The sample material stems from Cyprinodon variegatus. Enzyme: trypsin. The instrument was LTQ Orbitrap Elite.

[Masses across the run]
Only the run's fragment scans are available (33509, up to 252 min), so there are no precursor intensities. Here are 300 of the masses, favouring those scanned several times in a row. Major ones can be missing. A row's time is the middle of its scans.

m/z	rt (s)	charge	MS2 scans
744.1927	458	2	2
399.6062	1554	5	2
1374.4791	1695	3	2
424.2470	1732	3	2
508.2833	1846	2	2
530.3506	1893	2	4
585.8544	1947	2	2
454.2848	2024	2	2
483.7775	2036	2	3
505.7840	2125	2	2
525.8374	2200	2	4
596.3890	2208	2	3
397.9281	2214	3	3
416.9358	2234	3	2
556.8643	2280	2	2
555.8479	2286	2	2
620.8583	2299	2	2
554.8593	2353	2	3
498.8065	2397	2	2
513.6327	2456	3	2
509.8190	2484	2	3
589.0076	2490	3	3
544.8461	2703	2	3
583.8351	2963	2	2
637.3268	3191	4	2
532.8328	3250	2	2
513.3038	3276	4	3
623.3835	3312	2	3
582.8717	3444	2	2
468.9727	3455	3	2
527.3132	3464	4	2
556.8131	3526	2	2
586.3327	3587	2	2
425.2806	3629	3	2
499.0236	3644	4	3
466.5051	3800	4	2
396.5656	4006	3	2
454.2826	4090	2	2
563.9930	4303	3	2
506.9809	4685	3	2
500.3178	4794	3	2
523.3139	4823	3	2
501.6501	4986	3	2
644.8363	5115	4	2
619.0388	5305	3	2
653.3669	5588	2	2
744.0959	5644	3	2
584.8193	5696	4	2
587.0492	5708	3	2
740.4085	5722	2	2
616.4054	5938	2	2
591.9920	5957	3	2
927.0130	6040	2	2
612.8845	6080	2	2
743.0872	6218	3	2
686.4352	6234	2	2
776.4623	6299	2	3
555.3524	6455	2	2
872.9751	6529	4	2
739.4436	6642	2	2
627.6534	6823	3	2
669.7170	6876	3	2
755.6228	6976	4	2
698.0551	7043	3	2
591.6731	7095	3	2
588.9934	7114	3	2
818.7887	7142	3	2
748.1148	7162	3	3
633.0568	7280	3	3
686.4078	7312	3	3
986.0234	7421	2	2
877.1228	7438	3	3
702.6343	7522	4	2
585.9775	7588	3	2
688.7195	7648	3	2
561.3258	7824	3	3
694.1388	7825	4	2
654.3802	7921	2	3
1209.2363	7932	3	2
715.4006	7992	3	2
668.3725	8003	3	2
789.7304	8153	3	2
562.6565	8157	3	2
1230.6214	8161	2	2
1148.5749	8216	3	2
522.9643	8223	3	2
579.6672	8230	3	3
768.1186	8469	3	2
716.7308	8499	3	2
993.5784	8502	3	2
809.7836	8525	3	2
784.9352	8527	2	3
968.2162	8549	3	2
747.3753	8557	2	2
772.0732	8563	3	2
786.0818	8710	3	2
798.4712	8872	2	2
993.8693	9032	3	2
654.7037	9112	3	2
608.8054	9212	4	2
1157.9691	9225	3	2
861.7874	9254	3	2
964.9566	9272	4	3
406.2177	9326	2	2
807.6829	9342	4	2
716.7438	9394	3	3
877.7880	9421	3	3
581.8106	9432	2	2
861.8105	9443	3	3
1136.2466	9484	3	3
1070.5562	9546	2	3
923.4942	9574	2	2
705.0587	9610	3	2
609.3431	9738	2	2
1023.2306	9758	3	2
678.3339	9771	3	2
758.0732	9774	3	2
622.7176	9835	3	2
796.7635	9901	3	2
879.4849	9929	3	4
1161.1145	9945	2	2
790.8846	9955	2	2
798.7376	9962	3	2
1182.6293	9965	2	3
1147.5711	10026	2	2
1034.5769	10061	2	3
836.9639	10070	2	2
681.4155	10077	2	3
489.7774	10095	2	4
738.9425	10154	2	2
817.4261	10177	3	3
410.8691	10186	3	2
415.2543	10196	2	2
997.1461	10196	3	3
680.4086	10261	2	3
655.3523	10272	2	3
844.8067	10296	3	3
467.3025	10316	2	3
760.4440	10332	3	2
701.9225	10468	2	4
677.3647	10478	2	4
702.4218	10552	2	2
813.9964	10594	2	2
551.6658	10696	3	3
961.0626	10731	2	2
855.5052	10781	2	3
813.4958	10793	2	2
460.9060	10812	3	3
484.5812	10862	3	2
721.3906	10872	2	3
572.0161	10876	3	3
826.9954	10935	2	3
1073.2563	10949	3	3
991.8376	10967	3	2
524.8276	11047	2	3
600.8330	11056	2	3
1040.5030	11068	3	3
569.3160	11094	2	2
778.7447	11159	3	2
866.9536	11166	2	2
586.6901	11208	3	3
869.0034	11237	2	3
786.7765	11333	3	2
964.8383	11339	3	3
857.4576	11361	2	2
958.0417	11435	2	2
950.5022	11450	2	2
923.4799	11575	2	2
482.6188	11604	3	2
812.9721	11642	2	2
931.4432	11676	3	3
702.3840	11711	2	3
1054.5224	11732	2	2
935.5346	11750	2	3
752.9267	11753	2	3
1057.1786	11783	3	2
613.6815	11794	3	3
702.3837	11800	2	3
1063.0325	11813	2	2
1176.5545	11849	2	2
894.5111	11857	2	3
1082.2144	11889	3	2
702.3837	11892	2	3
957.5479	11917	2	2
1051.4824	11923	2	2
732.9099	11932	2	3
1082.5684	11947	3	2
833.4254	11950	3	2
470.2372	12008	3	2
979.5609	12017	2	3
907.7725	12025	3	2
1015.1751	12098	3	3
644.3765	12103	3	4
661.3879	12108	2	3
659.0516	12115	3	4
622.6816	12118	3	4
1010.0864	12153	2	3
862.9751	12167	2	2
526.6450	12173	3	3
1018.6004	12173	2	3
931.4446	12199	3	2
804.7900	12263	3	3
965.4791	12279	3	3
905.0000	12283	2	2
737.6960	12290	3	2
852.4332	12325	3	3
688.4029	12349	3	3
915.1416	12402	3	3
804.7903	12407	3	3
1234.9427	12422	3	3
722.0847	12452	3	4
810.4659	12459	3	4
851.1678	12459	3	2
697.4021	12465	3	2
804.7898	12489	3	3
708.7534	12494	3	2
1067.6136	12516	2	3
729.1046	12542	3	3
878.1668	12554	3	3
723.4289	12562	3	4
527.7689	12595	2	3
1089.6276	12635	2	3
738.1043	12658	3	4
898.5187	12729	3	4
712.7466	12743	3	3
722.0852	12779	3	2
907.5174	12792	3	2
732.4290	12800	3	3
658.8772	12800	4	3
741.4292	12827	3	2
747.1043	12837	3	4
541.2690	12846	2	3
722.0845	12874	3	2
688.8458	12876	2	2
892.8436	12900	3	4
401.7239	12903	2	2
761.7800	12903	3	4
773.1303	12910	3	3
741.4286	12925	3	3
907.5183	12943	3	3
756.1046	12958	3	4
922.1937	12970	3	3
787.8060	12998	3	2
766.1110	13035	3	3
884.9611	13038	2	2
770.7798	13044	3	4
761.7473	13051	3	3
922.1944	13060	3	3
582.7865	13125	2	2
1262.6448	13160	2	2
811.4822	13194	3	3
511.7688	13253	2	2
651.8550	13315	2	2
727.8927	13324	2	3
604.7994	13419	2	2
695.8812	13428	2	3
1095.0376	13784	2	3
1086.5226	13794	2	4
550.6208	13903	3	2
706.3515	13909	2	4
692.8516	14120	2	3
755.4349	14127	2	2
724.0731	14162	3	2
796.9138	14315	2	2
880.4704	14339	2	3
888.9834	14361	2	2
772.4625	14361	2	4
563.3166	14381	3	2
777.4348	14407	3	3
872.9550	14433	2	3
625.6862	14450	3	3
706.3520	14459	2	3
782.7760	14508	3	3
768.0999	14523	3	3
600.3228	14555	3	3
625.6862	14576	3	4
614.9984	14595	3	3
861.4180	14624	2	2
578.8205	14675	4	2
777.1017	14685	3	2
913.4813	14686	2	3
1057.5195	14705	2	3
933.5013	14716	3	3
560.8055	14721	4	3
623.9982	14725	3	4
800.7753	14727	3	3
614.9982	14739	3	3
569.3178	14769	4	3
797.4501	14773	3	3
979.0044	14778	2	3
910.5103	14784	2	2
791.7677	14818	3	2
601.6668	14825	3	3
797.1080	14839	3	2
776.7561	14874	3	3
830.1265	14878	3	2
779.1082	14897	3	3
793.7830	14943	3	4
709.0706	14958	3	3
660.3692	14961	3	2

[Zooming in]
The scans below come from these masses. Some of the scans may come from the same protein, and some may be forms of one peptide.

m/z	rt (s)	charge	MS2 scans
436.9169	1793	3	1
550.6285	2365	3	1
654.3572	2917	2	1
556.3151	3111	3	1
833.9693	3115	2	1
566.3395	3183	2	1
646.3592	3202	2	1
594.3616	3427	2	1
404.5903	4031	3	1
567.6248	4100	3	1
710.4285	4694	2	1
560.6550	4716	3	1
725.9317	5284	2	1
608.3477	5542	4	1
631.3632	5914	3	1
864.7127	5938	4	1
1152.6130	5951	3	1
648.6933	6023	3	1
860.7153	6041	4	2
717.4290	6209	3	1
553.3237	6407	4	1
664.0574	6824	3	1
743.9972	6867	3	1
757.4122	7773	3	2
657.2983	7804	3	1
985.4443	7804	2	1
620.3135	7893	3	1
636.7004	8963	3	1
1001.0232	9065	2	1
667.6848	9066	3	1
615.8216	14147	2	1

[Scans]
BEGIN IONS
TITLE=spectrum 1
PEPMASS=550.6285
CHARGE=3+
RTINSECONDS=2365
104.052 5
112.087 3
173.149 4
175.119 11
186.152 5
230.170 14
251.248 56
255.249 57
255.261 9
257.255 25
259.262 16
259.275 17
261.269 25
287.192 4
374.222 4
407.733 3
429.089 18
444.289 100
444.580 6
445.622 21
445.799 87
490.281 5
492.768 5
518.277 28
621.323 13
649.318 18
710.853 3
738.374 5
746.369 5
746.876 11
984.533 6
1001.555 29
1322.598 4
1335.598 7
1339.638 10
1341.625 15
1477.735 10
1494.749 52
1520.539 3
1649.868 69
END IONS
Peptide matches: {"[TMT6plex]-GSSGMP[Oxidation]GP[Oxidation]K[TMT6plex]GER": "25%"}
Source protein: Collagen, type I, alpha 1b (A0A3Q2E2Q0), if the peptide is right
Fragment ions:
  175.119 y1+ +R
  1001.555 y7+
  287.192 b1+ +[TMT6plex]-G
  374.222 b2+ +S
  518.277 b4+ +SG
  649.318 b5+ +M
  738.374 b11++
  407.733 y5-NH3++
  984.533 y7-NH3+
  492.768 y7-NH3++
  490.281 a4+
  621.323 a5+
  1649.868 p+
  104.052 imm. M
  112.087 imm. R-NH3
  230.170 tag ion

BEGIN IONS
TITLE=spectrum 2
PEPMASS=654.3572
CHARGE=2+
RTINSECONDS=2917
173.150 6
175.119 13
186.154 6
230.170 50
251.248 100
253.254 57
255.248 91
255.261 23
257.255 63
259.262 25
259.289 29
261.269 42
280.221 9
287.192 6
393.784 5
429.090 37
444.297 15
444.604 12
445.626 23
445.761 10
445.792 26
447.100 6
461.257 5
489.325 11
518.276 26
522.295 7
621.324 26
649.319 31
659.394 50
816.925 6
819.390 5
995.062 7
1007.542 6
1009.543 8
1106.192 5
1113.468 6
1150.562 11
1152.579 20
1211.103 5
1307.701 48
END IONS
Peptide matches: {"[TMT6plex]-GSSGMP[Oxidation]GP[Oxidation]K[TMT6plex]": "40%"}
Source protein: Collagen, type I, alpha 1b (A0A3Q2E2Q0), if the peptide is right
Fragment ions:
  489.325 y2+ +P[Oxidation]K[TMT6plex]
  659.394 y4+ +P[Oxidation]G
  287.192 b1+ +[TMT6plex]-G
  461.257 b3+ +SS
  518.276 b4+ +G
  649.319 b5+ +M
  819.390 b7+ +P[Oxidation]G
  621.324 a5+
  1307.701 p+
  230.170 tag ion

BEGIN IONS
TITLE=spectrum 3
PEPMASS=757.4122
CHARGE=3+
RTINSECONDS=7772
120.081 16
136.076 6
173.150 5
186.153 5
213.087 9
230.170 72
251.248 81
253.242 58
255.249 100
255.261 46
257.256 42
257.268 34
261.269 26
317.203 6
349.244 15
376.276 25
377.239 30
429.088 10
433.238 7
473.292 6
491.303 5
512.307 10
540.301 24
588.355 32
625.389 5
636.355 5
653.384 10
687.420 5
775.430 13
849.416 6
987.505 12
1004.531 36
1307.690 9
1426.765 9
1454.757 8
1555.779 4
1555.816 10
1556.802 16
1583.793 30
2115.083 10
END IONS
Peptide matches: {"[TMT6plex]-SVGYRPDFVGFEVPDK[TMT6plex]": "99%"}
Source protein: Hypoxanthine phosphoribosyltransferase (A0A3Q2G286)
Fragment ions:
  376.276 y1+ +K[TMT6plex]
  491.303 y2+ +D
  588.355 y3+ +P
  687.420 y4+ +V
  317.203 b1+ +[TMT6plex]-S
  473.292 b3+ +VG
  636.355 b4+ +Y
  1004.531 b7+ +RPD
  1307.690 b10+ +FVG
  1454.757 b11+ +F
  1583.793 b12+ +E
  775.430 b5-NH3+
  987.505 b7-NH3+
  1426.765 a11+
  1555.816 a12+
  120.081 imm. F
  136.076 imm. Y
  230.170 tag ion

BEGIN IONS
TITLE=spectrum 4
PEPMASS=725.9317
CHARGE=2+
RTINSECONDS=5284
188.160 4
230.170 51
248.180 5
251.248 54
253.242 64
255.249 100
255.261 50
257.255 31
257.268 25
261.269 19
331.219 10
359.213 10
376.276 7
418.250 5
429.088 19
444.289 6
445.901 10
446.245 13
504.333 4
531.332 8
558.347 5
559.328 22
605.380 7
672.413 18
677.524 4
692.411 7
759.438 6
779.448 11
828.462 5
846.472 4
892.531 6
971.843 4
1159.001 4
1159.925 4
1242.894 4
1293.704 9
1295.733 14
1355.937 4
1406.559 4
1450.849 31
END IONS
Peptide matches: {"[TMT6plex]-ESLLSSTQK[TMT6plex]": "99%"}
Source protein: Cell division cycle 5-like protein (A0A3Q2D2A6)
Fragment ions:
  376.276 y1+ +K[TMT6plex]
  504.333 y2+ +Q
  605.380 y3+ +T
  692.411 y4+ +S
  779.448 y5+ +S
  892.531 y6+ +L
  359.213 b1+ +[TMT6plex]-E
  446.245 b2+ +S
  559.328 b3+ +L
  672.413 b4+ +L
  759.438 b5+ +S
  846.472 b6+ +S
  828.462 b6-H2O+
  331.219 a1+
  418.250 a2+
  531.332 a3+
  1450.849 p+
  230.170 tag ion

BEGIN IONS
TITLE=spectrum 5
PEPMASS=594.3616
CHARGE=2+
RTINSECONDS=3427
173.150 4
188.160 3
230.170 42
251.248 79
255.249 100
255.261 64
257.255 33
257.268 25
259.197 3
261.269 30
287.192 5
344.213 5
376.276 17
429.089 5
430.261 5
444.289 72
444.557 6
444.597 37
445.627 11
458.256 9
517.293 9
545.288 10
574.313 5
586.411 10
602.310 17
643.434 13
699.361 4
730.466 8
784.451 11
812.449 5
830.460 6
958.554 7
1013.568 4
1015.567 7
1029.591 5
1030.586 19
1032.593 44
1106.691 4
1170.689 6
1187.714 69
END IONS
Peptide matches: {"[TMT6plex]-GGNSGPLK[TMT6plex]": "90%"}
Source protein: Arylsulfatase A (A0A3Q2GHT2)
Fragment ions:
  376.276 y1+ +K[TMT6plex]
  586.411 y3+ +PL
  643.434 y4+ +G
  730.466 y5+ +S
  287.192 b1+ +[TMT6plex]-G
  344.213 b2+ +G
  458.256 b3+ +N
  545.288 b4+ +S
  602.310 b5+ +G
  699.361 b6+ +P
  812.449 b7+ +L
  259.197 a1+
  430.261 a3+
  517.293 a4+
  574.313 a5+
  784.451 a7+
  1187.714 p+
  230.170 tag ion

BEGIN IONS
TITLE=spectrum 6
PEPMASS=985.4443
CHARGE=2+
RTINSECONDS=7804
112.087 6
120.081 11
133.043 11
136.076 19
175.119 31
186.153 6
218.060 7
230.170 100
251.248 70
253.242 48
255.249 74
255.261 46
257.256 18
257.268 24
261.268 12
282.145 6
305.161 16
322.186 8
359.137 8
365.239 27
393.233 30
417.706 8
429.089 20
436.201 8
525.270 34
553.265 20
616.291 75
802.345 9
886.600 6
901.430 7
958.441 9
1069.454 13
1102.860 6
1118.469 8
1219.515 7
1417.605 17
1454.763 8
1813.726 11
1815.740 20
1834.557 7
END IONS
Peptide matches: {"[TMT6plex]-YC[Carbamidomethyl]PTTC[Carbamidomethyl]GVADYMFR": "99%"}
Source protein: Fibrinogen gamma chain (A0A3Q2FUE5)
Fragment ions:
  175.119 y1+ +R
  322.186 y2+ +F
  616.291 y4+ +YM
  802.345 y6+ +AD
  901.430 y7+ +V
  958.441 y8+ +G
  1118.469 y9+ +C[Carbamidomethyl]
  1219.515 y10+ +T
  1417.605 y12+ +PT
  393.233 b1+ +[TMT6plex]-Y
  553.265 b2+ +C[Carbamidomethyl]
  1069.454 b7+
  305.161 y2-NH3+
  436.201 y3-NH3+
  365.239 a1+
  525.270 a2+
  359.137 internal C[Carbamidomethyl]PT
  112.087 imm. R-NH3
  120.081 imm. F
  133.043 imm. C(cam)
  136.076 imm. Y
  230.170 tag ion

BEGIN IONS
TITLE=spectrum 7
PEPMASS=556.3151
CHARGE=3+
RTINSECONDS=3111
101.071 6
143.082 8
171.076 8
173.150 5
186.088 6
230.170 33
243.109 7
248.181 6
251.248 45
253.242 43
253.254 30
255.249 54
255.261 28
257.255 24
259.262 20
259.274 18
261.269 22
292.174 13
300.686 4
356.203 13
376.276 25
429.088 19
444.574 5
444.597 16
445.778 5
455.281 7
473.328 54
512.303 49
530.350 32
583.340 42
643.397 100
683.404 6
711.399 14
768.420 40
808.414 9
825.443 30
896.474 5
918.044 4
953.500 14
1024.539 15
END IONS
Peptide matches: {"[TMT6plex]-GPAGAQGGAGAP[Oxidation]GPK[TMT6plex]": "90%"}
Source protein: Collagen, type I, alpha 1b (A0A3Q2E2Q0)
Fragment ions:
  376.276 y1+ +K[TMT6plex]
  473.328 y2+ +P
  530.350 y3+ +G
  643.397 y4+ +P[Oxidation]
  455.281 b3+ +[TMT6plex]-GPA
  512.303 b4+ +G
  583.340 b5+ +A
  711.399 b6+ +Q
  768.420 b7+ +G
  825.443 b8+ +G
  896.474 b9+ +A
  953.500 b10+ +G
  1024.539 b11+ +A
  808.414 b8-NH3+
  683.404 a6+
  143.082 internal P[Oxidation]G-CO
  171.076 internal P[Oxidation]G
  186.088 internal QG
  243.109 internal QGG
  101.071 imm. Q
  230.170 tag ion

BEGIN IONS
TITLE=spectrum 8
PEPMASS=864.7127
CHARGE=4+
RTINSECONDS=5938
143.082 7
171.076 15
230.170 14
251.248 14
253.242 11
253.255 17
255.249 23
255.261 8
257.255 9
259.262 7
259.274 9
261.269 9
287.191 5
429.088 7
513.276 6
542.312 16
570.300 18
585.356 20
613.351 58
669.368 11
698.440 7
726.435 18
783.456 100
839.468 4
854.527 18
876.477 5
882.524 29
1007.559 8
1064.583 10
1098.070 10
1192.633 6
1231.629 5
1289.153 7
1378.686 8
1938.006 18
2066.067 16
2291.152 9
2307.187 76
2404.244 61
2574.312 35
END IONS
Peptide matches: not identified

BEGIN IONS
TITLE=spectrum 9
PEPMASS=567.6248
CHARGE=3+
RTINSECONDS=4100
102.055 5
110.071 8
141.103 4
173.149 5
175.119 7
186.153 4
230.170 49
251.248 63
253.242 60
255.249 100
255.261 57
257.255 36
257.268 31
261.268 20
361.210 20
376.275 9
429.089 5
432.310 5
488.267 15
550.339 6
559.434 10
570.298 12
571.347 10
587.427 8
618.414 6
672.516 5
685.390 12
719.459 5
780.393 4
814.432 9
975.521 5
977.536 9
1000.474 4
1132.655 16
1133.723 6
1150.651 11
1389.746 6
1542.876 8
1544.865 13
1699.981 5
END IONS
Peptide matches: {"[TMT6plex]-GGSGPP[Oxidation]GATGFP[Oxidation]GPAGR": "35%"}
Source protein: Collagen, type I, alpha 1b (A0A3Q2E2Q0), if the peptide is right
Fragment ions:
  175.119 y1+ +R
  570.298 y6+
  488.267 b4+
  230.170 tag ion

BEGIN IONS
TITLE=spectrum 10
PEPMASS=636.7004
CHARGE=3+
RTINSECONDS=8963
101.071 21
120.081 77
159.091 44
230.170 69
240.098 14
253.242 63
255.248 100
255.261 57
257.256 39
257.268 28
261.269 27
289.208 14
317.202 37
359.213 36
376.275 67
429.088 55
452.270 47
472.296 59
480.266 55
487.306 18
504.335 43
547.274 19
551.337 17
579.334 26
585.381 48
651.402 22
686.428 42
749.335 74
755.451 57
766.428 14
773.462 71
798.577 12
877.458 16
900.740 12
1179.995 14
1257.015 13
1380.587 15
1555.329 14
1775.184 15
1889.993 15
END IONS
Peptide matches: {"[TMT6plex]-EILTSLQQDFQK[TMT6plex]": "99%"}
Source protein: Prefoldin subunit 6 (A0A3Q2DC19)
Fragment ions:
  376.275 y1+ +K[TMT6plex]
  504.335 y2+ +Q
  651.402 y3+ +F
  766.428 y4+ +D
  359.213 b1+ +[TMT6plex]-E
  472.296 b2+ +I
  585.381 b3+ +L
  686.428 b4+ +T
  773.462 b5+ +S
  487.306 y2-NH3+
  877.458 y5-NH3+
  755.451 b5-H2O+
  101.071 imm. Q
  120.081 imm. F
  230.170 tag ion

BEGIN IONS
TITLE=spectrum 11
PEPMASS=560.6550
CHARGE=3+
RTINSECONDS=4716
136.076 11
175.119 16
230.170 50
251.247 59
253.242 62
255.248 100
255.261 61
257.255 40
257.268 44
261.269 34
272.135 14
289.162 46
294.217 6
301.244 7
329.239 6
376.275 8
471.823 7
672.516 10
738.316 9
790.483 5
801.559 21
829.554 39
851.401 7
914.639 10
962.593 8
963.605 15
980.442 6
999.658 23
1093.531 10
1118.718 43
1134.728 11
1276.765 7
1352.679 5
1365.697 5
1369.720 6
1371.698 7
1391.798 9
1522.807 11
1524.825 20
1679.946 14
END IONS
Peptide matches: {"[TMT6plex]-K[TMT6plex]LEIGYNDNR": "99%"}
Source protein: Transmembrane 9 superfamily member (A0A3Q2CEX6)
Fragment ions:
  175.119 y1+ +R
  289.162 y2+ +N
  738.316 y6+
  851.401 y7+ +I
  980.442 y8+ +E
  1093.531 y9+ +L
  294.217 b1++ +[TMT6plex]-K[TMT6plex]
  829.554 b3+ +LE
  471.823 b4++ +I
  999.658 b5+ +G
  1276.765 b7+ +YN
  1391.798 b8+ +D
  272.135 y2-NH3+
  672.516 a2+
  801.559 a3+
  1679.946 p+
  136.076 imm. Y
  230.170 tag ion

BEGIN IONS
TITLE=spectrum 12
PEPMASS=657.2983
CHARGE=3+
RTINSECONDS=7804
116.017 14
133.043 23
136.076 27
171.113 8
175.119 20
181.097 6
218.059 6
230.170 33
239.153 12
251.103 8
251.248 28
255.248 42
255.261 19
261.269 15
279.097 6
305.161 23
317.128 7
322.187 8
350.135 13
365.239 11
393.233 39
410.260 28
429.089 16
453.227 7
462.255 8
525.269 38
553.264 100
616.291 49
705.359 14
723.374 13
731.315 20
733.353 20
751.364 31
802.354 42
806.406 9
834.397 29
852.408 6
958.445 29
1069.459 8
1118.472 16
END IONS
Same neutral mass as scan 6, in a different charge state and at about the same time. Recurring here: scan 6's b2+, b7+, y1+, y2+, y4+, y6+, y8+ and y9+.
Peptide matches: {"[TMT6plex]-YC[Carbamidomethyl]PTTC[Carbamidomethyl]GVADYMFR": "99%"}
Source protein: Fibrinogen gamma chain (A0A3Q2FUE5)
Fragment ions:
  175.119 y1+ +R
  322.187 y2+ +F
  453.227 y3+ +M
  616.291 y4+ +Y
  731.315 y5+ +D
  802.354 y6+ +A
  958.445 y8+ +GV
  1118.472 y9+ +C[Carbamidomethyl]
  393.233 b1+ +[TMT6plex]-Y
  553.264 b2+ +C[Carbamidomethyl]
  751.364 b4+ +PT
  852.408 b5+ +T
  1069.459 b7+ +C[Carbamidomethyl]G
  305.161 y2-NH3+
  733.353 b4-H2O+
  834.397 b5-H2O+
  365.239 a1+
  525.269 a2+
  723.374 a4+
  171.113 internal VA
  218.059 internal C[Carbamidomethyl]G
  251.103 internal DY-CO
  279.097 internal DY
  317.128 internal C[Carbamidomethyl]GV
  350.135 internal ADY
  133.043 imm. C(cam)
  136.076 imm. Y
  230.170 tag ion

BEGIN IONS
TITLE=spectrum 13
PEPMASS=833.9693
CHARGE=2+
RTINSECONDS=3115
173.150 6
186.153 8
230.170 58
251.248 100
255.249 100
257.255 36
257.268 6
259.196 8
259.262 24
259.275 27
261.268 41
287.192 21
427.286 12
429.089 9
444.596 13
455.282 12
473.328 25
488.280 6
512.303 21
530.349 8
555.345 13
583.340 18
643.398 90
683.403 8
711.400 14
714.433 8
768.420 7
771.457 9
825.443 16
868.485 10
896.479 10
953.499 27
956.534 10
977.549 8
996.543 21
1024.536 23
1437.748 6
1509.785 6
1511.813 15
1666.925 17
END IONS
The same neutral mass as scan 7, at another charge and at about the same time. The peaks in common include scan 7's b7+, b8+, b9+, b10+, b11+, y2+, y3+ and y4+.
Peptide matches: {"[TMT6plex]-GPAGAQGGAGAP[Oxidation]GPK[TMT6plex]": "90%"}
Source protein: Collagen, type I, alpha 1b (A0A3Q2E2Q0)
Fragment ions:
  473.328 y2+ +PK[TMT6plex]
  530.349 y3+ +G
  643.398 y4+ +P[Oxidation]
  714.433 y5+ +A
  771.457 y6+ +G
  956.534 y9+ +GGA
  287.192 b1+ +[TMT6plex]-G
  455.282 b3+ +PA
  512.303 b4+ +G
  583.340 b5+ +A
  711.400 b6+ +Q
  768.420 b7+ +G
  825.443 b8+ +G
  896.479 b9+ +A
  953.499 b10+ +G
  1024.536 b11+ +A
  259.196 a1+
  427.286 a3+
  555.345 a5+
  683.403 a6+
  868.485 a9+
  996.543 a11+
  1666.925 p+
  230.170 tag ion

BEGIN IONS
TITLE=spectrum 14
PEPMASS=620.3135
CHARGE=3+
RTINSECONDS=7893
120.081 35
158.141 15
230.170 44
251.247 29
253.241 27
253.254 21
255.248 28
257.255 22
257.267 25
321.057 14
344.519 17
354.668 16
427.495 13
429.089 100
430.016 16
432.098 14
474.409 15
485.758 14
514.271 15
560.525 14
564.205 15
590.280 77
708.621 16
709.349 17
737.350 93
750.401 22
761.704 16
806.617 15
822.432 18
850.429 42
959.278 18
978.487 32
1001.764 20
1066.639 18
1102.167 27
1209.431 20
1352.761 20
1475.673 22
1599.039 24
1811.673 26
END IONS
Peptide matches: {"[TMT6plex]-AEC[Carbamidomethyl]FIQMGEMGK[TMT6plex]": "90%"}
Source protein: DnaJ homolog subfamily C member 3 (A0A3Q2DER9)
Fragment ions:
  750.401 y5+
  590.280 b3+ +[TMT6plex]-AEC[Carbamidomethyl]
  737.350 b4+ +F
  850.429 b5+ +I
  978.487 b6+ +Q
  709.349 a4+
  822.432 a5+
  120.081 imm. F
  230.170 tag ion

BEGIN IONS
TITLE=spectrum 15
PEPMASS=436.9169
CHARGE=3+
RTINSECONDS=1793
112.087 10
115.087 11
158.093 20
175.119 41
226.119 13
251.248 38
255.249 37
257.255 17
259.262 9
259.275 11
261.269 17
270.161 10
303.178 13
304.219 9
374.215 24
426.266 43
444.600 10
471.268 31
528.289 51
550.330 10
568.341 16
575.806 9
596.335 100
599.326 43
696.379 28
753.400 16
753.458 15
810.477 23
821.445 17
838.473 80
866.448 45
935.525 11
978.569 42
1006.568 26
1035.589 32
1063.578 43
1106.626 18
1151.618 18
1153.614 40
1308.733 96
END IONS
Peptide matches: {"[TMT6plex]-GRPGPAGPSGAR": "90%"}
Source protein: Collagen, type I, alpha 1b (A0A3Q2E2Q0)
Fragment ions:
  175.119 y1+ +R
  303.178 y3+ +GA
  866.448 y10+
  1006.568 b9+
  1063.578 b10+ +G
  158.093 y1-NH3+
  426.266 b2-NH3+
  978.569 a9+
  1035.589 a10+
  1308.733 p+
  226.119 internal GPA
  112.087 imm. R-NH3

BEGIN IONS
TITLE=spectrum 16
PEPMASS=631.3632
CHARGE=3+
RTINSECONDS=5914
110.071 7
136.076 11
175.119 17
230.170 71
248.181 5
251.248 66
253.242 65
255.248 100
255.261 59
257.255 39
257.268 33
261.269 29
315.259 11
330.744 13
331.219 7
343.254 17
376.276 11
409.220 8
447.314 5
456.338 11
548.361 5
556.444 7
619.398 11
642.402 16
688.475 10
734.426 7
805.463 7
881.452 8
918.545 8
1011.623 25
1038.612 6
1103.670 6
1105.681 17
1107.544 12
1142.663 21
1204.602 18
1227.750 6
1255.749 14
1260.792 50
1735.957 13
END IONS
Peptide matches: {"[TMT6plex]-TK[TMT6plex]PPEMIVEAYR": "99%"}
Source protein: Pyridoxal phosphate homeostasis protein (PROSC, A0A3Q2E3Z2)
Fragment ions:
  175.119 y1+ +R
  409.220 y3+ +AY
  881.452 y7+
  1107.544 y9+ +PE
  1204.602 y10+ +P
  331.219 b1+ +[TMT6plex]-T
  688.475 b2+ +K[TMT6plex]
  1011.623 b5+ +PPE
  1142.663 b6+ +M
  1255.749 b7+ +I
  1227.750 a7+
  136.076 imm. Y
  230.170 tag ion

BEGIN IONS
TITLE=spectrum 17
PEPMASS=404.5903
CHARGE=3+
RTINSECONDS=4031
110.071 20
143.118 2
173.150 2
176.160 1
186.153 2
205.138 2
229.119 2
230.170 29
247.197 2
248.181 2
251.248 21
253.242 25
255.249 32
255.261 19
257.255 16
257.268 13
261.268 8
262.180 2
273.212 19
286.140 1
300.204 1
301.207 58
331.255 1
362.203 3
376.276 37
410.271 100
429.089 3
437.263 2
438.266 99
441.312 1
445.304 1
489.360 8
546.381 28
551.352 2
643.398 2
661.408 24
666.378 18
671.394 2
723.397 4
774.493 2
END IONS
Peptide matches: {"[TMT6plex]-AHIDGLK[TMT6plex]": "99%"}
Source protein: Signal recognition particle 14 kDa protein (A0A3Q2E4M4)
Fragment ions:
  376.276 y1+ +K[TMT6plex]
  489.360 y2+ +L
  546.381 y3+ +G
  661.408 y4+ +D
  774.493 y5+ +I
  301.207 b1+ +[TMT6plex]-A
  438.266 b2+ +H
  551.352 b3+ +I
  666.378 b4+ +D
  723.397 b5+ +G
  362.203 b5++
  643.398 y4-H2O+
  273.212 a1+
  410.271 a2+
  229.119 internal ID
  286.140 internal IDG
  110.071 imm. H
  230.170 tag ion

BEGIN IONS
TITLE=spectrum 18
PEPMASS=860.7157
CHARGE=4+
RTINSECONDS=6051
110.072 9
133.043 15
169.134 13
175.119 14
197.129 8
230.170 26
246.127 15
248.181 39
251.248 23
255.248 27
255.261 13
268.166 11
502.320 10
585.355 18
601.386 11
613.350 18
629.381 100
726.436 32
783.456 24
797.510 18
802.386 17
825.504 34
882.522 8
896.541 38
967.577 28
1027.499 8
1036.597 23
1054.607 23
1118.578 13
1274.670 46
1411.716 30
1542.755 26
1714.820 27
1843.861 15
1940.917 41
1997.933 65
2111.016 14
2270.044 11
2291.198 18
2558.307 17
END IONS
Peptide matches: {"[TMT6plex]-GPTGAIGVPGP[Oxidation]P[Oxidation]GAQGEK[TMT6plex]GEQGPAGIVGPSGPR": "10%", "[TMT6plex]-GPTGAIGVPGPP[Oxidation]GAQGEK[TMT6plex]GEQGPAGIVGP[Oxidation]SGPR": "5%", "[TMT6plex]-GPTGAIGVPGPP[Oxidation]GAQGEK[TMT6plex]GEQGPAGIVGPSGP[Oxidation]R": "5%", "[TMT6plex]-GPTGAIGVP[Oxidation]GPP[Oxidation]GAQGEK[TMT6plex]GEQGPAGIVGPSGPR": "5%"}
The doubt is over which residue is modified.
Source protein: Collagen, type I, alpha 1b (A0A3Q2E2Q0), if the peptide is right
Fragment ions (best match):
  175.119 y1+ +R
  2291.198 y22+
  2558.307 y25+ +PGP[Oxidation]
  613.350 b5+
  726.436 b6+ +I
  783.456 b7+ +G
  882.522 b8+ +V
  1036.597 b10+ +PG
  585.355 a5+
  230.170 tag ion

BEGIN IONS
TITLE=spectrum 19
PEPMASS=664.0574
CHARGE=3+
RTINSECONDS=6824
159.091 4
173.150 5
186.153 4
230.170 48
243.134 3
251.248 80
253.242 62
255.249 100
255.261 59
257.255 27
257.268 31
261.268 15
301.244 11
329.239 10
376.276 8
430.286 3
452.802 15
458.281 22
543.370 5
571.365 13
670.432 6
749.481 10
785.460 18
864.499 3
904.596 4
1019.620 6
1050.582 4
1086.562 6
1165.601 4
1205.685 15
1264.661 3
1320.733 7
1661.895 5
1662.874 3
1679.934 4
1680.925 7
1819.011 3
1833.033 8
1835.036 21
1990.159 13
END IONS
Peptide matches: {"[TMT6plex]-VELVDWDGNK[TMT6plex]K[TMT6plex]": "99%"}
Source protein: Fibrinogen gamma chain (A0A3Q2FUE5)
Fragment ions:
  376.276 y1+ +K[TMT6plex]
  904.596 y4+ +GNK[TMT6plex]
  452.802 y4++
  1019.620 y5+ +D
  1320.733 y7+ +DW
  329.239 b1+ +[TMT6plex]-V
  458.281 b2+ +E
  571.365 b3+ +L
  670.432 b4+ +V
  785.460 b5+ +D
  1086.562 b7+ +WD
  301.244 a1+
  430.286 a2+
  543.370 a3+
  1990.159 p+
  159.091 imm. W
  230.170 tag ion

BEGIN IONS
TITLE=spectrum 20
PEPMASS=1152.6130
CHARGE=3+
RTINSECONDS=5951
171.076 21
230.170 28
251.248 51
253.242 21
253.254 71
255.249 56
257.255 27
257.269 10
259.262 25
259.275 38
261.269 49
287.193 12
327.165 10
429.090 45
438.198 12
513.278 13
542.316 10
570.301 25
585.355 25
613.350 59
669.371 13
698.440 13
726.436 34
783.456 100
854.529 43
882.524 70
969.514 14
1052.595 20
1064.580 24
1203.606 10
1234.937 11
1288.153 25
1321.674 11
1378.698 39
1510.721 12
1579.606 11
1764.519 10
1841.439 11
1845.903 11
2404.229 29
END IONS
Peptide matches: {"[TMT6plex]-GPTGAIGVP[Oxidation]GP[Oxidation]P[Oxidation]GAQGEK[TMT6plex]GEQGPAGIVGPSGPR": "35%"}
Source protein: Collagen, type I, alpha 1b (A0A3Q2E2Q0), if the peptide is right
Fragment ions:
  513.278 y5+
  570.301 y6+ +G
  669.371 y7+ +V
  1064.580 y12+
  1321.674 y14+ +EQ
  1378.698 y15+ +G
  2404.229 y23+
  287.193 b1+ +[TMT6plex]-G
  542.316 b4+ +PTG
  613.350 b5+ +A
  726.436 b6+ +I
  783.456 b7+ +G
  882.524 b8+ +V
  1052.595 b10+ +P[Oxidation]G
  585.355 a5+
  698.440 a6+
  854.529 a8+
  171.076 internal P[Oxidation]G
  327.165 internal PTGA
  230.170 tag ion

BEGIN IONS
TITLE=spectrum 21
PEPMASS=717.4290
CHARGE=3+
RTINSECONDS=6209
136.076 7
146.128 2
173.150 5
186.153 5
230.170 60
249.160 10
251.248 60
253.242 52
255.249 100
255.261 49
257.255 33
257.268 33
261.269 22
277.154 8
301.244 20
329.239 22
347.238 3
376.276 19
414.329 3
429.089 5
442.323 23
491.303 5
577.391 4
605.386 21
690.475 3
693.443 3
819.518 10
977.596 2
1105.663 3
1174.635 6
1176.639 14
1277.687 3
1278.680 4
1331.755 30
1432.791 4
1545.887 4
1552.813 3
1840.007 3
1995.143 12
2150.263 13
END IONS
Peptide matches: {"[TMT6plex]-VLYLTPEQEK[TMT6plex]DK[TMT6plex]": "99%"}
Source protein: Eukaryotic peptide chain release factor subunit 1 (A0A3Q2E1M5)
Fragment ions:
  376.276 y1+ +K[TMT6plex]
  491.303 y2+ +D
  977.596 y4+ +EK[TMT6plex]
  1105.663 y5+ +Q
  1331.755 y7+ +PE
  1545.887 y9+ +LT
  329.239 b1+ +[TMT6plex]-V
  442.323 b2+ +L
  605.386 b3+ +Y
  819.518 b5+ +LT
  301.244 a1+
  414.329 a2+
  577.391 a3+
  2150.263 p+
  136.076 imm. Y
  230.170 tag ion

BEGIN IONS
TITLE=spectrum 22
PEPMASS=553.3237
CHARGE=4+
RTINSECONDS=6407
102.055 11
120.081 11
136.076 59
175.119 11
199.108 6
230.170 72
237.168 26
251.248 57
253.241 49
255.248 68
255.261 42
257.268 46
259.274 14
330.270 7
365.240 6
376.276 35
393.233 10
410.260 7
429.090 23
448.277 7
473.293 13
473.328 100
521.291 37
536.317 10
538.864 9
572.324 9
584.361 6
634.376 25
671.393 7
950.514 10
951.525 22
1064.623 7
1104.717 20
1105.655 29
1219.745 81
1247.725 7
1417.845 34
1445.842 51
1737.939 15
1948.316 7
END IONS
Peptide matches: {"[TMT6plex]-YQLIK[TMT6plex]DPEYEPK[TMT6plex]": "99%"}
Source protein: aromatase (A0A3Q2D765)
Fragment ions:
  376.276 y1+ +K[TMT6plex]
  473.328 y2+ +P
  237.168 y2++
  393.233 b1+ +[TMT6plex]-Y
  521.291 b2+ +Q
  634.376 b3+ +L
  1104.717 b5+ +IK[TMT6plex]
  1219.745 b6+ +D
  1445.842 b8+ +PE
  1737.939 b10+ +YE
  584.361 y3-H2O+
  365.240 a1+
  1417.845 a8+
  473.293 internal K[TMT6plex]D
  102.055 imm. E
  136.076 imm. Y
  230.170 tag ion

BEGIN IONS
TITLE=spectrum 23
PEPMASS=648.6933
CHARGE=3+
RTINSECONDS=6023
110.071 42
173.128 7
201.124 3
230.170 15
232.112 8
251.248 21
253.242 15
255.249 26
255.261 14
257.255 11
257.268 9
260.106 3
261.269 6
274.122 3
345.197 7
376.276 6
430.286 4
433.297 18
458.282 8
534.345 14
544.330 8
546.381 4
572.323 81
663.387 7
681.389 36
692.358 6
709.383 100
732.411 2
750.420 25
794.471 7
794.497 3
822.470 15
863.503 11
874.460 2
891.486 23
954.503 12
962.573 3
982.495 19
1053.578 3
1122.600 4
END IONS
Peptide matches: {"[TMT6plex]-DLNHIC[Carbamidomethyl]VISETGK[TMT6plex]": "99%"}
Source protein: Hypoxanthine phosphoribosyltransferase (A0A3Q2G286)
Fragment ions:
  376.276 y1+ +K[TMT6plex]
  433.297 y2+ +G
  534.345 y3+ +T
  663.387 y4+ +E
  750.420 y5+ +S
  863.503 y6+ +I
  962.573 y7+ +V
  1122.600 y8+ +C[Carbamidomethyl]
  345.197 b1+ +[TMT6plex]-D
  458.282 b2+ +L
  572.323 b3+ +N
  709.383 b4+ +H
  822.470 b5+ +I
  982.495 b6+ +C[Carbamidomethyl]
  732.411 y5-H2O+
  692.358 b4-NH3+
  430.286 a2+
  544.330 a3+
  681.389 a4+
  794.471 a5+
  954.503 a6+
  173.128 internal IS-CO
  201.124 internal IS
  232.112 internal C[Carbamidomethyl]V-CO
  260.106 internal C[Carbamidomethyl]V
  274.122 internal IC[Carbamidomethyl]
  110.071 imm. H
  230.170 tag ion

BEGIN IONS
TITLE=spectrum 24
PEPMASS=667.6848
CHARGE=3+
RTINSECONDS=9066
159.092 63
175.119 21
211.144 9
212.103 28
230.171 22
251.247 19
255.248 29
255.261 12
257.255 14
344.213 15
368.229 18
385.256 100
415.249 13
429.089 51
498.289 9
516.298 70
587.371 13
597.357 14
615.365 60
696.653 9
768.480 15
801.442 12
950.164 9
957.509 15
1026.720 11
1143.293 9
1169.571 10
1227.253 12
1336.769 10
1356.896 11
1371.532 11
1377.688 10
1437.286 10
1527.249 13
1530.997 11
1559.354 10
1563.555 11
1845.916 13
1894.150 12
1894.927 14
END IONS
Peptide matches: {"[TMT6plex]-NATVWENPNVFDPLR": "99%"}
Source protein: aromatase (A0A3Q2D765)
Fragment ions:
  175.119 y1+ +R
  385.256 y3+ +PL
  957.509 y8+
  344.213 b1+ +[TMT6plex]-N
  415.249 b2+ +A
  516.298 b3+ +T
  615.365 b4+ +V
  801.442 b5+ +W
  368.229 y3-NH3+
  498.289 b3-H2O+
  597.357 b4-H2O+
  587.371 a4+
  211.144 internal PL
  212.103 internal NP
  159.092 imm. W
  230.171 tag ion

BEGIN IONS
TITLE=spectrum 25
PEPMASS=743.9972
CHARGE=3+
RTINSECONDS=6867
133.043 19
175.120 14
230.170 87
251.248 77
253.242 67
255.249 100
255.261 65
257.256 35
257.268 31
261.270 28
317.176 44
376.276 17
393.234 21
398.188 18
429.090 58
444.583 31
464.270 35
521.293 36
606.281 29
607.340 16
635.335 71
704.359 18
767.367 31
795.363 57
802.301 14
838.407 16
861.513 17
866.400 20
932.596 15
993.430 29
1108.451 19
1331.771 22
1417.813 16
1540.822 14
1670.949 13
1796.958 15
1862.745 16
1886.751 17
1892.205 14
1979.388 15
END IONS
Peptide matches: {"[TMT6plex]-YAGNC[Carbamidomethyl]AQQDGSGWWMNR": "99%"}
Source protein: Fibrinogen gamma chain (A0A3Q2FUE5)
Fragment ions:
  175.120 y1+ +R
  606.281 y4+ +WMN
  993.430 y8+
  1108.451 y9+ +D
  393.234 b1+ +[TMT6plex]-Y
  464.270 b2+ +A
  521.293 b3+ +G
  635.335 b4+ +N
  795.363 b5+ +C[Carbamidomethyl]
  866.400 b6+ +A
  607.340 a4+
  767.367 a5+
  838.407 a6+
  133.043 imm. C(cam)
  230.170 tag ion

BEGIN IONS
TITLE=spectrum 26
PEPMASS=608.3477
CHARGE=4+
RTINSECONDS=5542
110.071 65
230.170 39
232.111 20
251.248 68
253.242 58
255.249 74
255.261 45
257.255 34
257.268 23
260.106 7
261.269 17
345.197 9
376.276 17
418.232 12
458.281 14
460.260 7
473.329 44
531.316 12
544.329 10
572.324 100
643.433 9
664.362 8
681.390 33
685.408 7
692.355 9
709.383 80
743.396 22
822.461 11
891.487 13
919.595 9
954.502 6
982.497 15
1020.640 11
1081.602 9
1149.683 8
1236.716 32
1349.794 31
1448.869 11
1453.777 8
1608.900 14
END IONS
Compared with scan 23, the neutral mass is about 486.30 Da heavier. Shared peaks include scan 23's b1+, b2+, b3+, b4+, b5+, b6+ and y1+. Moved by the same mass: that scan's y2+ to 919.595 (y4+ here), y3+ to 1020.640 (y5+ here), y4+ to 1149.683 (y6+ here), y5+ to 1236.716 (y7+ here), y6+ to 1349.794 (y8+ here).
Peptide matches: {"[TMT6plex]-DLNHIC[Carbamidomethyl]VISETGK[TMT6plex]EK[TMT6plex]": "99%"}
Source protein: Hypoxanthine phosphoribosyltransferase (A0A3Q2G286)
Fragment ions:
  376.276 y1+ +K[TMT6plex]
  919.595 y4+ +GK[TMT6plex]E
  1020.640 y5+ +T
  1149.683 y6+ +E
  1236.716 y7+ +S
  1349.794 y8+ +I
  1448.869 y9+ +V
  1608.900 y10+ +C[Carbamidomethyl]
  345.197 b1+ +[TMT6plex]-D
  458.281 b2+ +L
  572.324 b3+ +N
  709.383 b4+ +H
  822.461 b5+ +I
  982.497 b6+ +C[Carbamidomethyl]
  692.355 b4-NH3+
  544.329 a3+
  681.390 a4+
  954.502 a6+
  232.111 internal C[Carbamidomethyl]V-CO
  260.106 internal C[Carbamidomethyl]V
  110.071 imm. H
  230.170 tag ion

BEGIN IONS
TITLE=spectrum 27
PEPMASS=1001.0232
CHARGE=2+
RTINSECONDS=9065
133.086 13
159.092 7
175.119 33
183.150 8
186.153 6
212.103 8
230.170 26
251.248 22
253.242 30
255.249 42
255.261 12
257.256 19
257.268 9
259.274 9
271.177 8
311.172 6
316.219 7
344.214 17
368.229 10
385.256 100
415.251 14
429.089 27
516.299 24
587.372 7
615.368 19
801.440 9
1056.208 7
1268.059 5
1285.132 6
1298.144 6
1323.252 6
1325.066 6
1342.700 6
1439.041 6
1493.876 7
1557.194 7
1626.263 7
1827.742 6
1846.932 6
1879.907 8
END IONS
The same neutral mass as scan 24, at another charge and at about the same time. The peaks in common include scan 24's b1+, b2+, b3+, b4+, b5+, y1+ and y3+.
Peptide matches: {"[TMT6plex]-NATVWENPNVFDPLR": "99%"}
Source protein: aromatase (A0A3Q2D765)
Fragment ions:
  175.119 y1+ +R
  385.256 y3+ +PL
  344.214 b1+ +[TMT6plex]-N
  415.251 b2+ +A
  516.299 b3+ +T
  615.368 b4+ +V
  801.440 b5+ +W
  271.177 y2-NH3+
  368.229 y3-NH3+
  316.219 a1+
  587.372 a4+
  212.103 internal NP
  311.172 internal PNV
  159.092 imm. W
  230.170 tag ion

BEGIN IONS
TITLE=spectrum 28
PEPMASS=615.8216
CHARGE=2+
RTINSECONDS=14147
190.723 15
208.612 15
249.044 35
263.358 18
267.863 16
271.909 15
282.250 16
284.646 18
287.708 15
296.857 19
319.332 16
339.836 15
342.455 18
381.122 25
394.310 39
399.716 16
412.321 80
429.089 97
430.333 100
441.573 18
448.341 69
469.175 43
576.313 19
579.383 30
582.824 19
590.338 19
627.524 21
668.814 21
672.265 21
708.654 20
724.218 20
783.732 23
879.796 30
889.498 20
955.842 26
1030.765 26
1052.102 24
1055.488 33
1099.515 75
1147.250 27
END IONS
Peptide matches: unassigned

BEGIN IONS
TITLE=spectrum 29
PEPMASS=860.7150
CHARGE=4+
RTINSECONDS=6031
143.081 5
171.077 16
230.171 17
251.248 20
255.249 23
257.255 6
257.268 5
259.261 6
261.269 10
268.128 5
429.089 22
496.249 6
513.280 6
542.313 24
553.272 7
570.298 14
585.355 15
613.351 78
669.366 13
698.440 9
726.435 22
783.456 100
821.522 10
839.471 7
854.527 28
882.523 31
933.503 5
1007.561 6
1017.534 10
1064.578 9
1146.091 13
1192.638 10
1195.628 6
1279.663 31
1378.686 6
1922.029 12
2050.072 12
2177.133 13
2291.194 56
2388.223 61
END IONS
Peptide matches: {"[TMT6plex]-GPTGAIGVP[Oxidation]GPP[Oxidation]GAQGEK[TMT6plex]GEQGPAGIVGPSGPR": "70%"}
Source protein: Collagen, type I, alpha 1b (A0A3Q2E2Q0), if the peptide is right
Fragment ions:
  513.280 y5+
  570.298 y6+ +G
  669.366 y7+ +V
  839.471 y9+ +GI
  1007.561 y11+ +PA
  1064.578 y12+ +G
  1192.638 y13+ +Q
  1378.686 y15+ +GE
  1922.029 y18+ +GEK[TMT6plex]
  2050.072 y19+ +Q
  2291.194 y22+ +P[Oxidation]GA
  1146.091 y22++
  2388.223 y23+ +P
  1279.663 y25++ +P[Oxidation]G
  542.313 b4+
  613.351 b5+ +A
  726.435 b6+ +I
  783.456 b7+ +G
  882.523 b8+ +V
  496.249 y5-NH3+
  553.272 y6-NH3+
  585.355 a5+
  698.440 a6+
  854.527 a8+
  143.081 internal P[Oxidation]G-CO
  171.077 internal P[Oxidation]G
  268.128 internal P[Oxidation]GP
  230.171 tag ion

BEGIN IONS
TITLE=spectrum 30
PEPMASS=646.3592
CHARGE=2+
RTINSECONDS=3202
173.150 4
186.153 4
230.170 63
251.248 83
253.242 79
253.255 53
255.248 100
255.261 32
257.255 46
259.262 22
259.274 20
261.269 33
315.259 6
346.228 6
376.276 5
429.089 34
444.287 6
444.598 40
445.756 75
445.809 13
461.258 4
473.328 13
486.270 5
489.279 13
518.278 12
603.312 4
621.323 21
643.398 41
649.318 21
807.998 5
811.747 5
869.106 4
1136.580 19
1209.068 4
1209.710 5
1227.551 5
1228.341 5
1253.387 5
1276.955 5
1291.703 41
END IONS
Peptide matches: {"[TMT6plex]-GSSGMP[Oxidation]GPK[TMT6plex]": "40%"}
Source protein: Collagen, type I, alpha 1b (A0A3Q2E2Q0), if the peptide is right
Fragment ions:
  376.276 y1+ +K[TMT6plex]
  473.328 y2+ +P
  643.398 y4+ +P[Oxidation]G
  461.258 b3+ +[TMT6plex]-GSS
  518.278 b4+ +G
  649.318 b5+ +M
  346.228 a2+
  621.323 a5+
  1291.703 p+
  230.170 tag ion

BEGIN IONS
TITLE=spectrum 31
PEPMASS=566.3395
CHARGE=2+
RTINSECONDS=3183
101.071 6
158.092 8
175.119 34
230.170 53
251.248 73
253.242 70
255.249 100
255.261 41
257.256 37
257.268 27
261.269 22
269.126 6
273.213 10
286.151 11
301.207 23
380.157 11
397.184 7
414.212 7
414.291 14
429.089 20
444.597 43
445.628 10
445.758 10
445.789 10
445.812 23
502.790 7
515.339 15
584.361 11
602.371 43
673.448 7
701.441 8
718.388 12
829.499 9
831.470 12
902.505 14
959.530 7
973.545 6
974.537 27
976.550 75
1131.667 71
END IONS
Peptide matches: {"[TMT6plex]-AITSVQQR": "99%"}
Source protein: Eukaryotic peptide chain release factor subunit 1 (A0A3Q2E1M5)
Fragment ions:
  175.119 y1+ +R
  718.388 y6+
  831.470 y7+ +I
  301.207 b1+ +[TMT6plex]-A
  414.291 b2+ +I
  515.339 b3+ +T
  602.371 b4+ +S
  701.441 b5+ +V
  829.499 b6+ +Q
  158.092 y1-NH3+
  286.151 y2-NH3+
  414.212 y3-NH3+
  584.361 b4-H2O+
  273.213 a1+
  673.448 a5+
  1131.667 p+
  101.071 imm. Q
  230.170 tag ion

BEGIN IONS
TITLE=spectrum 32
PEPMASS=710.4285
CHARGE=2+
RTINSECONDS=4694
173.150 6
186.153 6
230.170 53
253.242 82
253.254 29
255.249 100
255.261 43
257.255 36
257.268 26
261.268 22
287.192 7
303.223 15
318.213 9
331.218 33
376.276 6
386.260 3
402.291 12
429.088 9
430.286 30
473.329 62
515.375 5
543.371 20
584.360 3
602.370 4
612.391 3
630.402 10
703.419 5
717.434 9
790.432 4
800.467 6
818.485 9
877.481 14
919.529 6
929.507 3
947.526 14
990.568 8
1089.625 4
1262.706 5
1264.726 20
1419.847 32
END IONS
Peptide matches: {"[TMT6plex]-TVLSSTEPK[TMT6plex]": "99%"}
Source protein: aromatase (A0A3Q2D765)
Fragment ions:
  376.276 y1+ +K[TMT6plex]
  473.329 y2+ +P
  602.370 y3+ +E
  703.419 y4+ +T
  877.481 y6+ +SS
  990.568 y7+ +L
  331.218 b1+ +[TMT6plex]-T
  430.286 b2+ +V
  543.371 b3+ +L
  630.402 b4+ +S
  717.434 b5+ +S
  818.485 b6+ +T
  947.526 b7+ +E
  584.360 y3-H2O+
  612.391 b4-H2O+
  800.467 b6-H2O+
  929.507 b7-H2O+
  303.223 a1+
  402.291 a2+
  515.375 a3+
  919.529 a7+
  1419.847 p+
  230.170 tag ion

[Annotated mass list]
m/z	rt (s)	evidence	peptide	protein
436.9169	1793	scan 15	[TMT6plex]-GRPGPAGPSGAR	Collagen, type I, alpha 1b (A0A3Q2E2Q0)
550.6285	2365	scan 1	[TMT6plex]-GSSGMP[Oxidation]GP[Oxidation]K[TMT6plex]GER (only a guess)	Collagen, type I, alpha 1b (A0A3Q2E2Q0), if the peptide is right
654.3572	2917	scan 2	[TMT6plex]-GSSGMP[Oxidation]GP[Oxidation]K[TMT6plex] (only a guess)	Collagen, type I, alpha 1b (A0A3Q2E2Q0), if the peptide is right
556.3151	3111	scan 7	[TMT6plex]-GPAGAQGGAGAP[Oxidation]GPK[TMT6plex]	Collagen, type I, alpha 1b (A0A3Q2E2Q0)
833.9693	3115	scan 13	[TMT6plex]-GPAGAQGGAGAP[Oxidation]GPK[TMT6plex]	Collagen, type I, alpha 1b (A0A3Q2E2Q0)
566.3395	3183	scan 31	[TMT6plex]-AITSVQQR	Eukaryotic peptide chain release factor subunit 1 (A0A3Q2E1M5)
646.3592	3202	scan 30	[TMT6plex]-GSSGMP[Oxidation]GPK[TMT6plex] (only a guess)	Collagen, type I, alpha 1b (A0A3Q2E2Q0), if the peptide is right
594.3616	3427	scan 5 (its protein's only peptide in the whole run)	[TMT6plex]-GGNSGPLK[TMT6plex]	Arylsulfatase A (A0A3Q2GHT2) (rests on one peptide)
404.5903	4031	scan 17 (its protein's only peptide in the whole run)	[TMT6plex]-AHIDGLK[TMT6plex]	Signal recognition particle 14 kDa protein (A0A3Q2E4M4) (rests on one peptide)
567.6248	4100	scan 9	[TMT6plex]-GGSGPP[Oxidation]GATGFP[Oxidation]GPAGR (only a guess)	Collagen, type I, alpha 1b (A0A3Q2E2Q0), if the peptide is right
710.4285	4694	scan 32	[TMT6plex]-TVLSSTEPK[TMT6plex]	aromatase (A0A3Q2D765)
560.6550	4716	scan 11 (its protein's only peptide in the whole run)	[TMT6plex]-K[TMT6plex]LEIGYNDNR	Transmembrane 9 superfamily member (A0A3Q2CEX6) (rests on one peptide)
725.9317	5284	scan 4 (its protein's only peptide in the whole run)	[TMT6plex]-ESLLSSTQK[TMT6plex]	Cell division cycle 5-like protein (A0A3Q2D2A6) (rests on one peptide)
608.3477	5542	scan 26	[TMT6plex]-DLNHIC[Carbamidomethyl]VISETGK[TMT6plex]EK[TMT6plex]	Hypoxanthine phosphoribosyltransferase (A0A3Q2G286)
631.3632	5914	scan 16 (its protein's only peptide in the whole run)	[TMT6plex]-TK[TMT6plex]PPEMIVEAYR	PROSC (rests on one peptide)
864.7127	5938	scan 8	unlabelled	-
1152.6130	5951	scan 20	[TMT6plex]-GPTGAIGVP[Oxidation]GP[Oxidation]P[Oxidation]GAQGEK[TMT6plex]GEQGPAGIVGPSGPR (only a guess)	Collagen, type I, alpha 1b (A0A3Q2E2Q0), if the peptide is right
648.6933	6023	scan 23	[TMT6plex]-DLNHIC[Carbamidomethyl]VISETGK[TMT6plex]	Hypoxanthine phosphoribosyltransferase (A0A3Q2G286)
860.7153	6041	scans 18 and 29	[TMT6plex]-GPTGAIGVP[Oxidation]GPP[Oxidation]GAQGEK[TMT6plex]GEQGPAGIVGPSGPR (uncertain)	Collagen, type I, alpha 1b (A0A3Q2E2Q0), if the peptide is right
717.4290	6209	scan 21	[TMT6plex]-VLYLTPEQEK[TMT6plex]DK[TMT6plex]	Eukaryotic peptide chain release factor subunit 1 (A0A3Q2E1M5)
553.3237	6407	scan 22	[TMT6plex]-YQLIK[TMT6plex]DPEYEPK[TMT6plex]	aromatase (A0A3Q2D765)
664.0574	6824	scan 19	[TMT6plex]-VELVDWDGNK[TMT6plex]K[TMT6plex]	Fibrinogen gamma chain (A0A3Q2FUE5)
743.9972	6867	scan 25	[TMT6plex]-YAGNC[Carbamidomethyl]AQQDGSGWWMNR	Fibrinogen gamma chain (A0A3Q2FUE5)
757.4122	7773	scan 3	[TMT6plex]-SVGYRPDFVGFEVPDK[TMT6plex]	Hypoxanthine phosphoribosyltransferase (A0A3Q2G286)
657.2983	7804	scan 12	[TMT6plex]-YC[Carbamidomethyl]PTTC[Carbamidomethyl]GVADYMFR	Fibrinogen gamma chain (A0A3Q2FUE5)
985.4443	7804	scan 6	[TMT6plex]-YC[Carbamidomethyl]PTTC[Carbamidomethyl]GVADYMFR	Fibrinogen gamma chain (A0A3Q2FUE5)
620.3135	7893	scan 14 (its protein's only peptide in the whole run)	[TMT6plex]-AEC[Carbamidomethyl]FIQMGEMGK[TMT6plex]	DnaJ homolog subfamily C member 3 (A0A3Q2DER9) (rests on one peptide)
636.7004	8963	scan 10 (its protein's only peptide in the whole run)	[TMT6plex]-EILTSLQQDFQK[TMT6plex]	Prefoldin subunit 6 (A0A3Q2DC19) (rests on one peptide)
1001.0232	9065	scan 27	[TMT6plex]-NATVWENPNVFDPLR	aromatase (A0A3Q2D765)
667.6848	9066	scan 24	[TMT6plex]-NATVWENPNVFDPLR	aromatase (A0A3Q2D765)
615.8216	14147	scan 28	unlabelled	-

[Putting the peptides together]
- Scans 3, 23 and 26: 3 peptides of Hypoxanthine phosphoribosyltransferase (A0A3Q2G286). These scans cover residues 171-186 and 201-215 of its 218 residues.
- Scans 6, 12, 19 and 25: 3 peptides of Fibrinogen gamma chain (A0A3Q2FUE5). These scans cover residues 40-53, 268-278 and 342-358 of its 432 residues.
- Scans 7, 13 and 15: 2 peptides of Collagen, type I, alpha 1b (A0A3Q2E2Q0). These scans cover residues 239-250 and 344-358 of its 1328 residues. Scans 1, 2, 9, 18, 20, 29 and 30 may belong here too.
- Scans 21 and 31: 2 peptides of Eukaryotic peptide chain release factor subunit 1 (A0A3Q2E1M5). These scans cover residues 74-81 and 349-360 of its 443 residues.
- Scans 22, 24, 27 and 32: 3 peptides of aromatase (A0A3Q2D765). These scans cover residues 107-115, 421-435 and 480-491 of its 515 residues.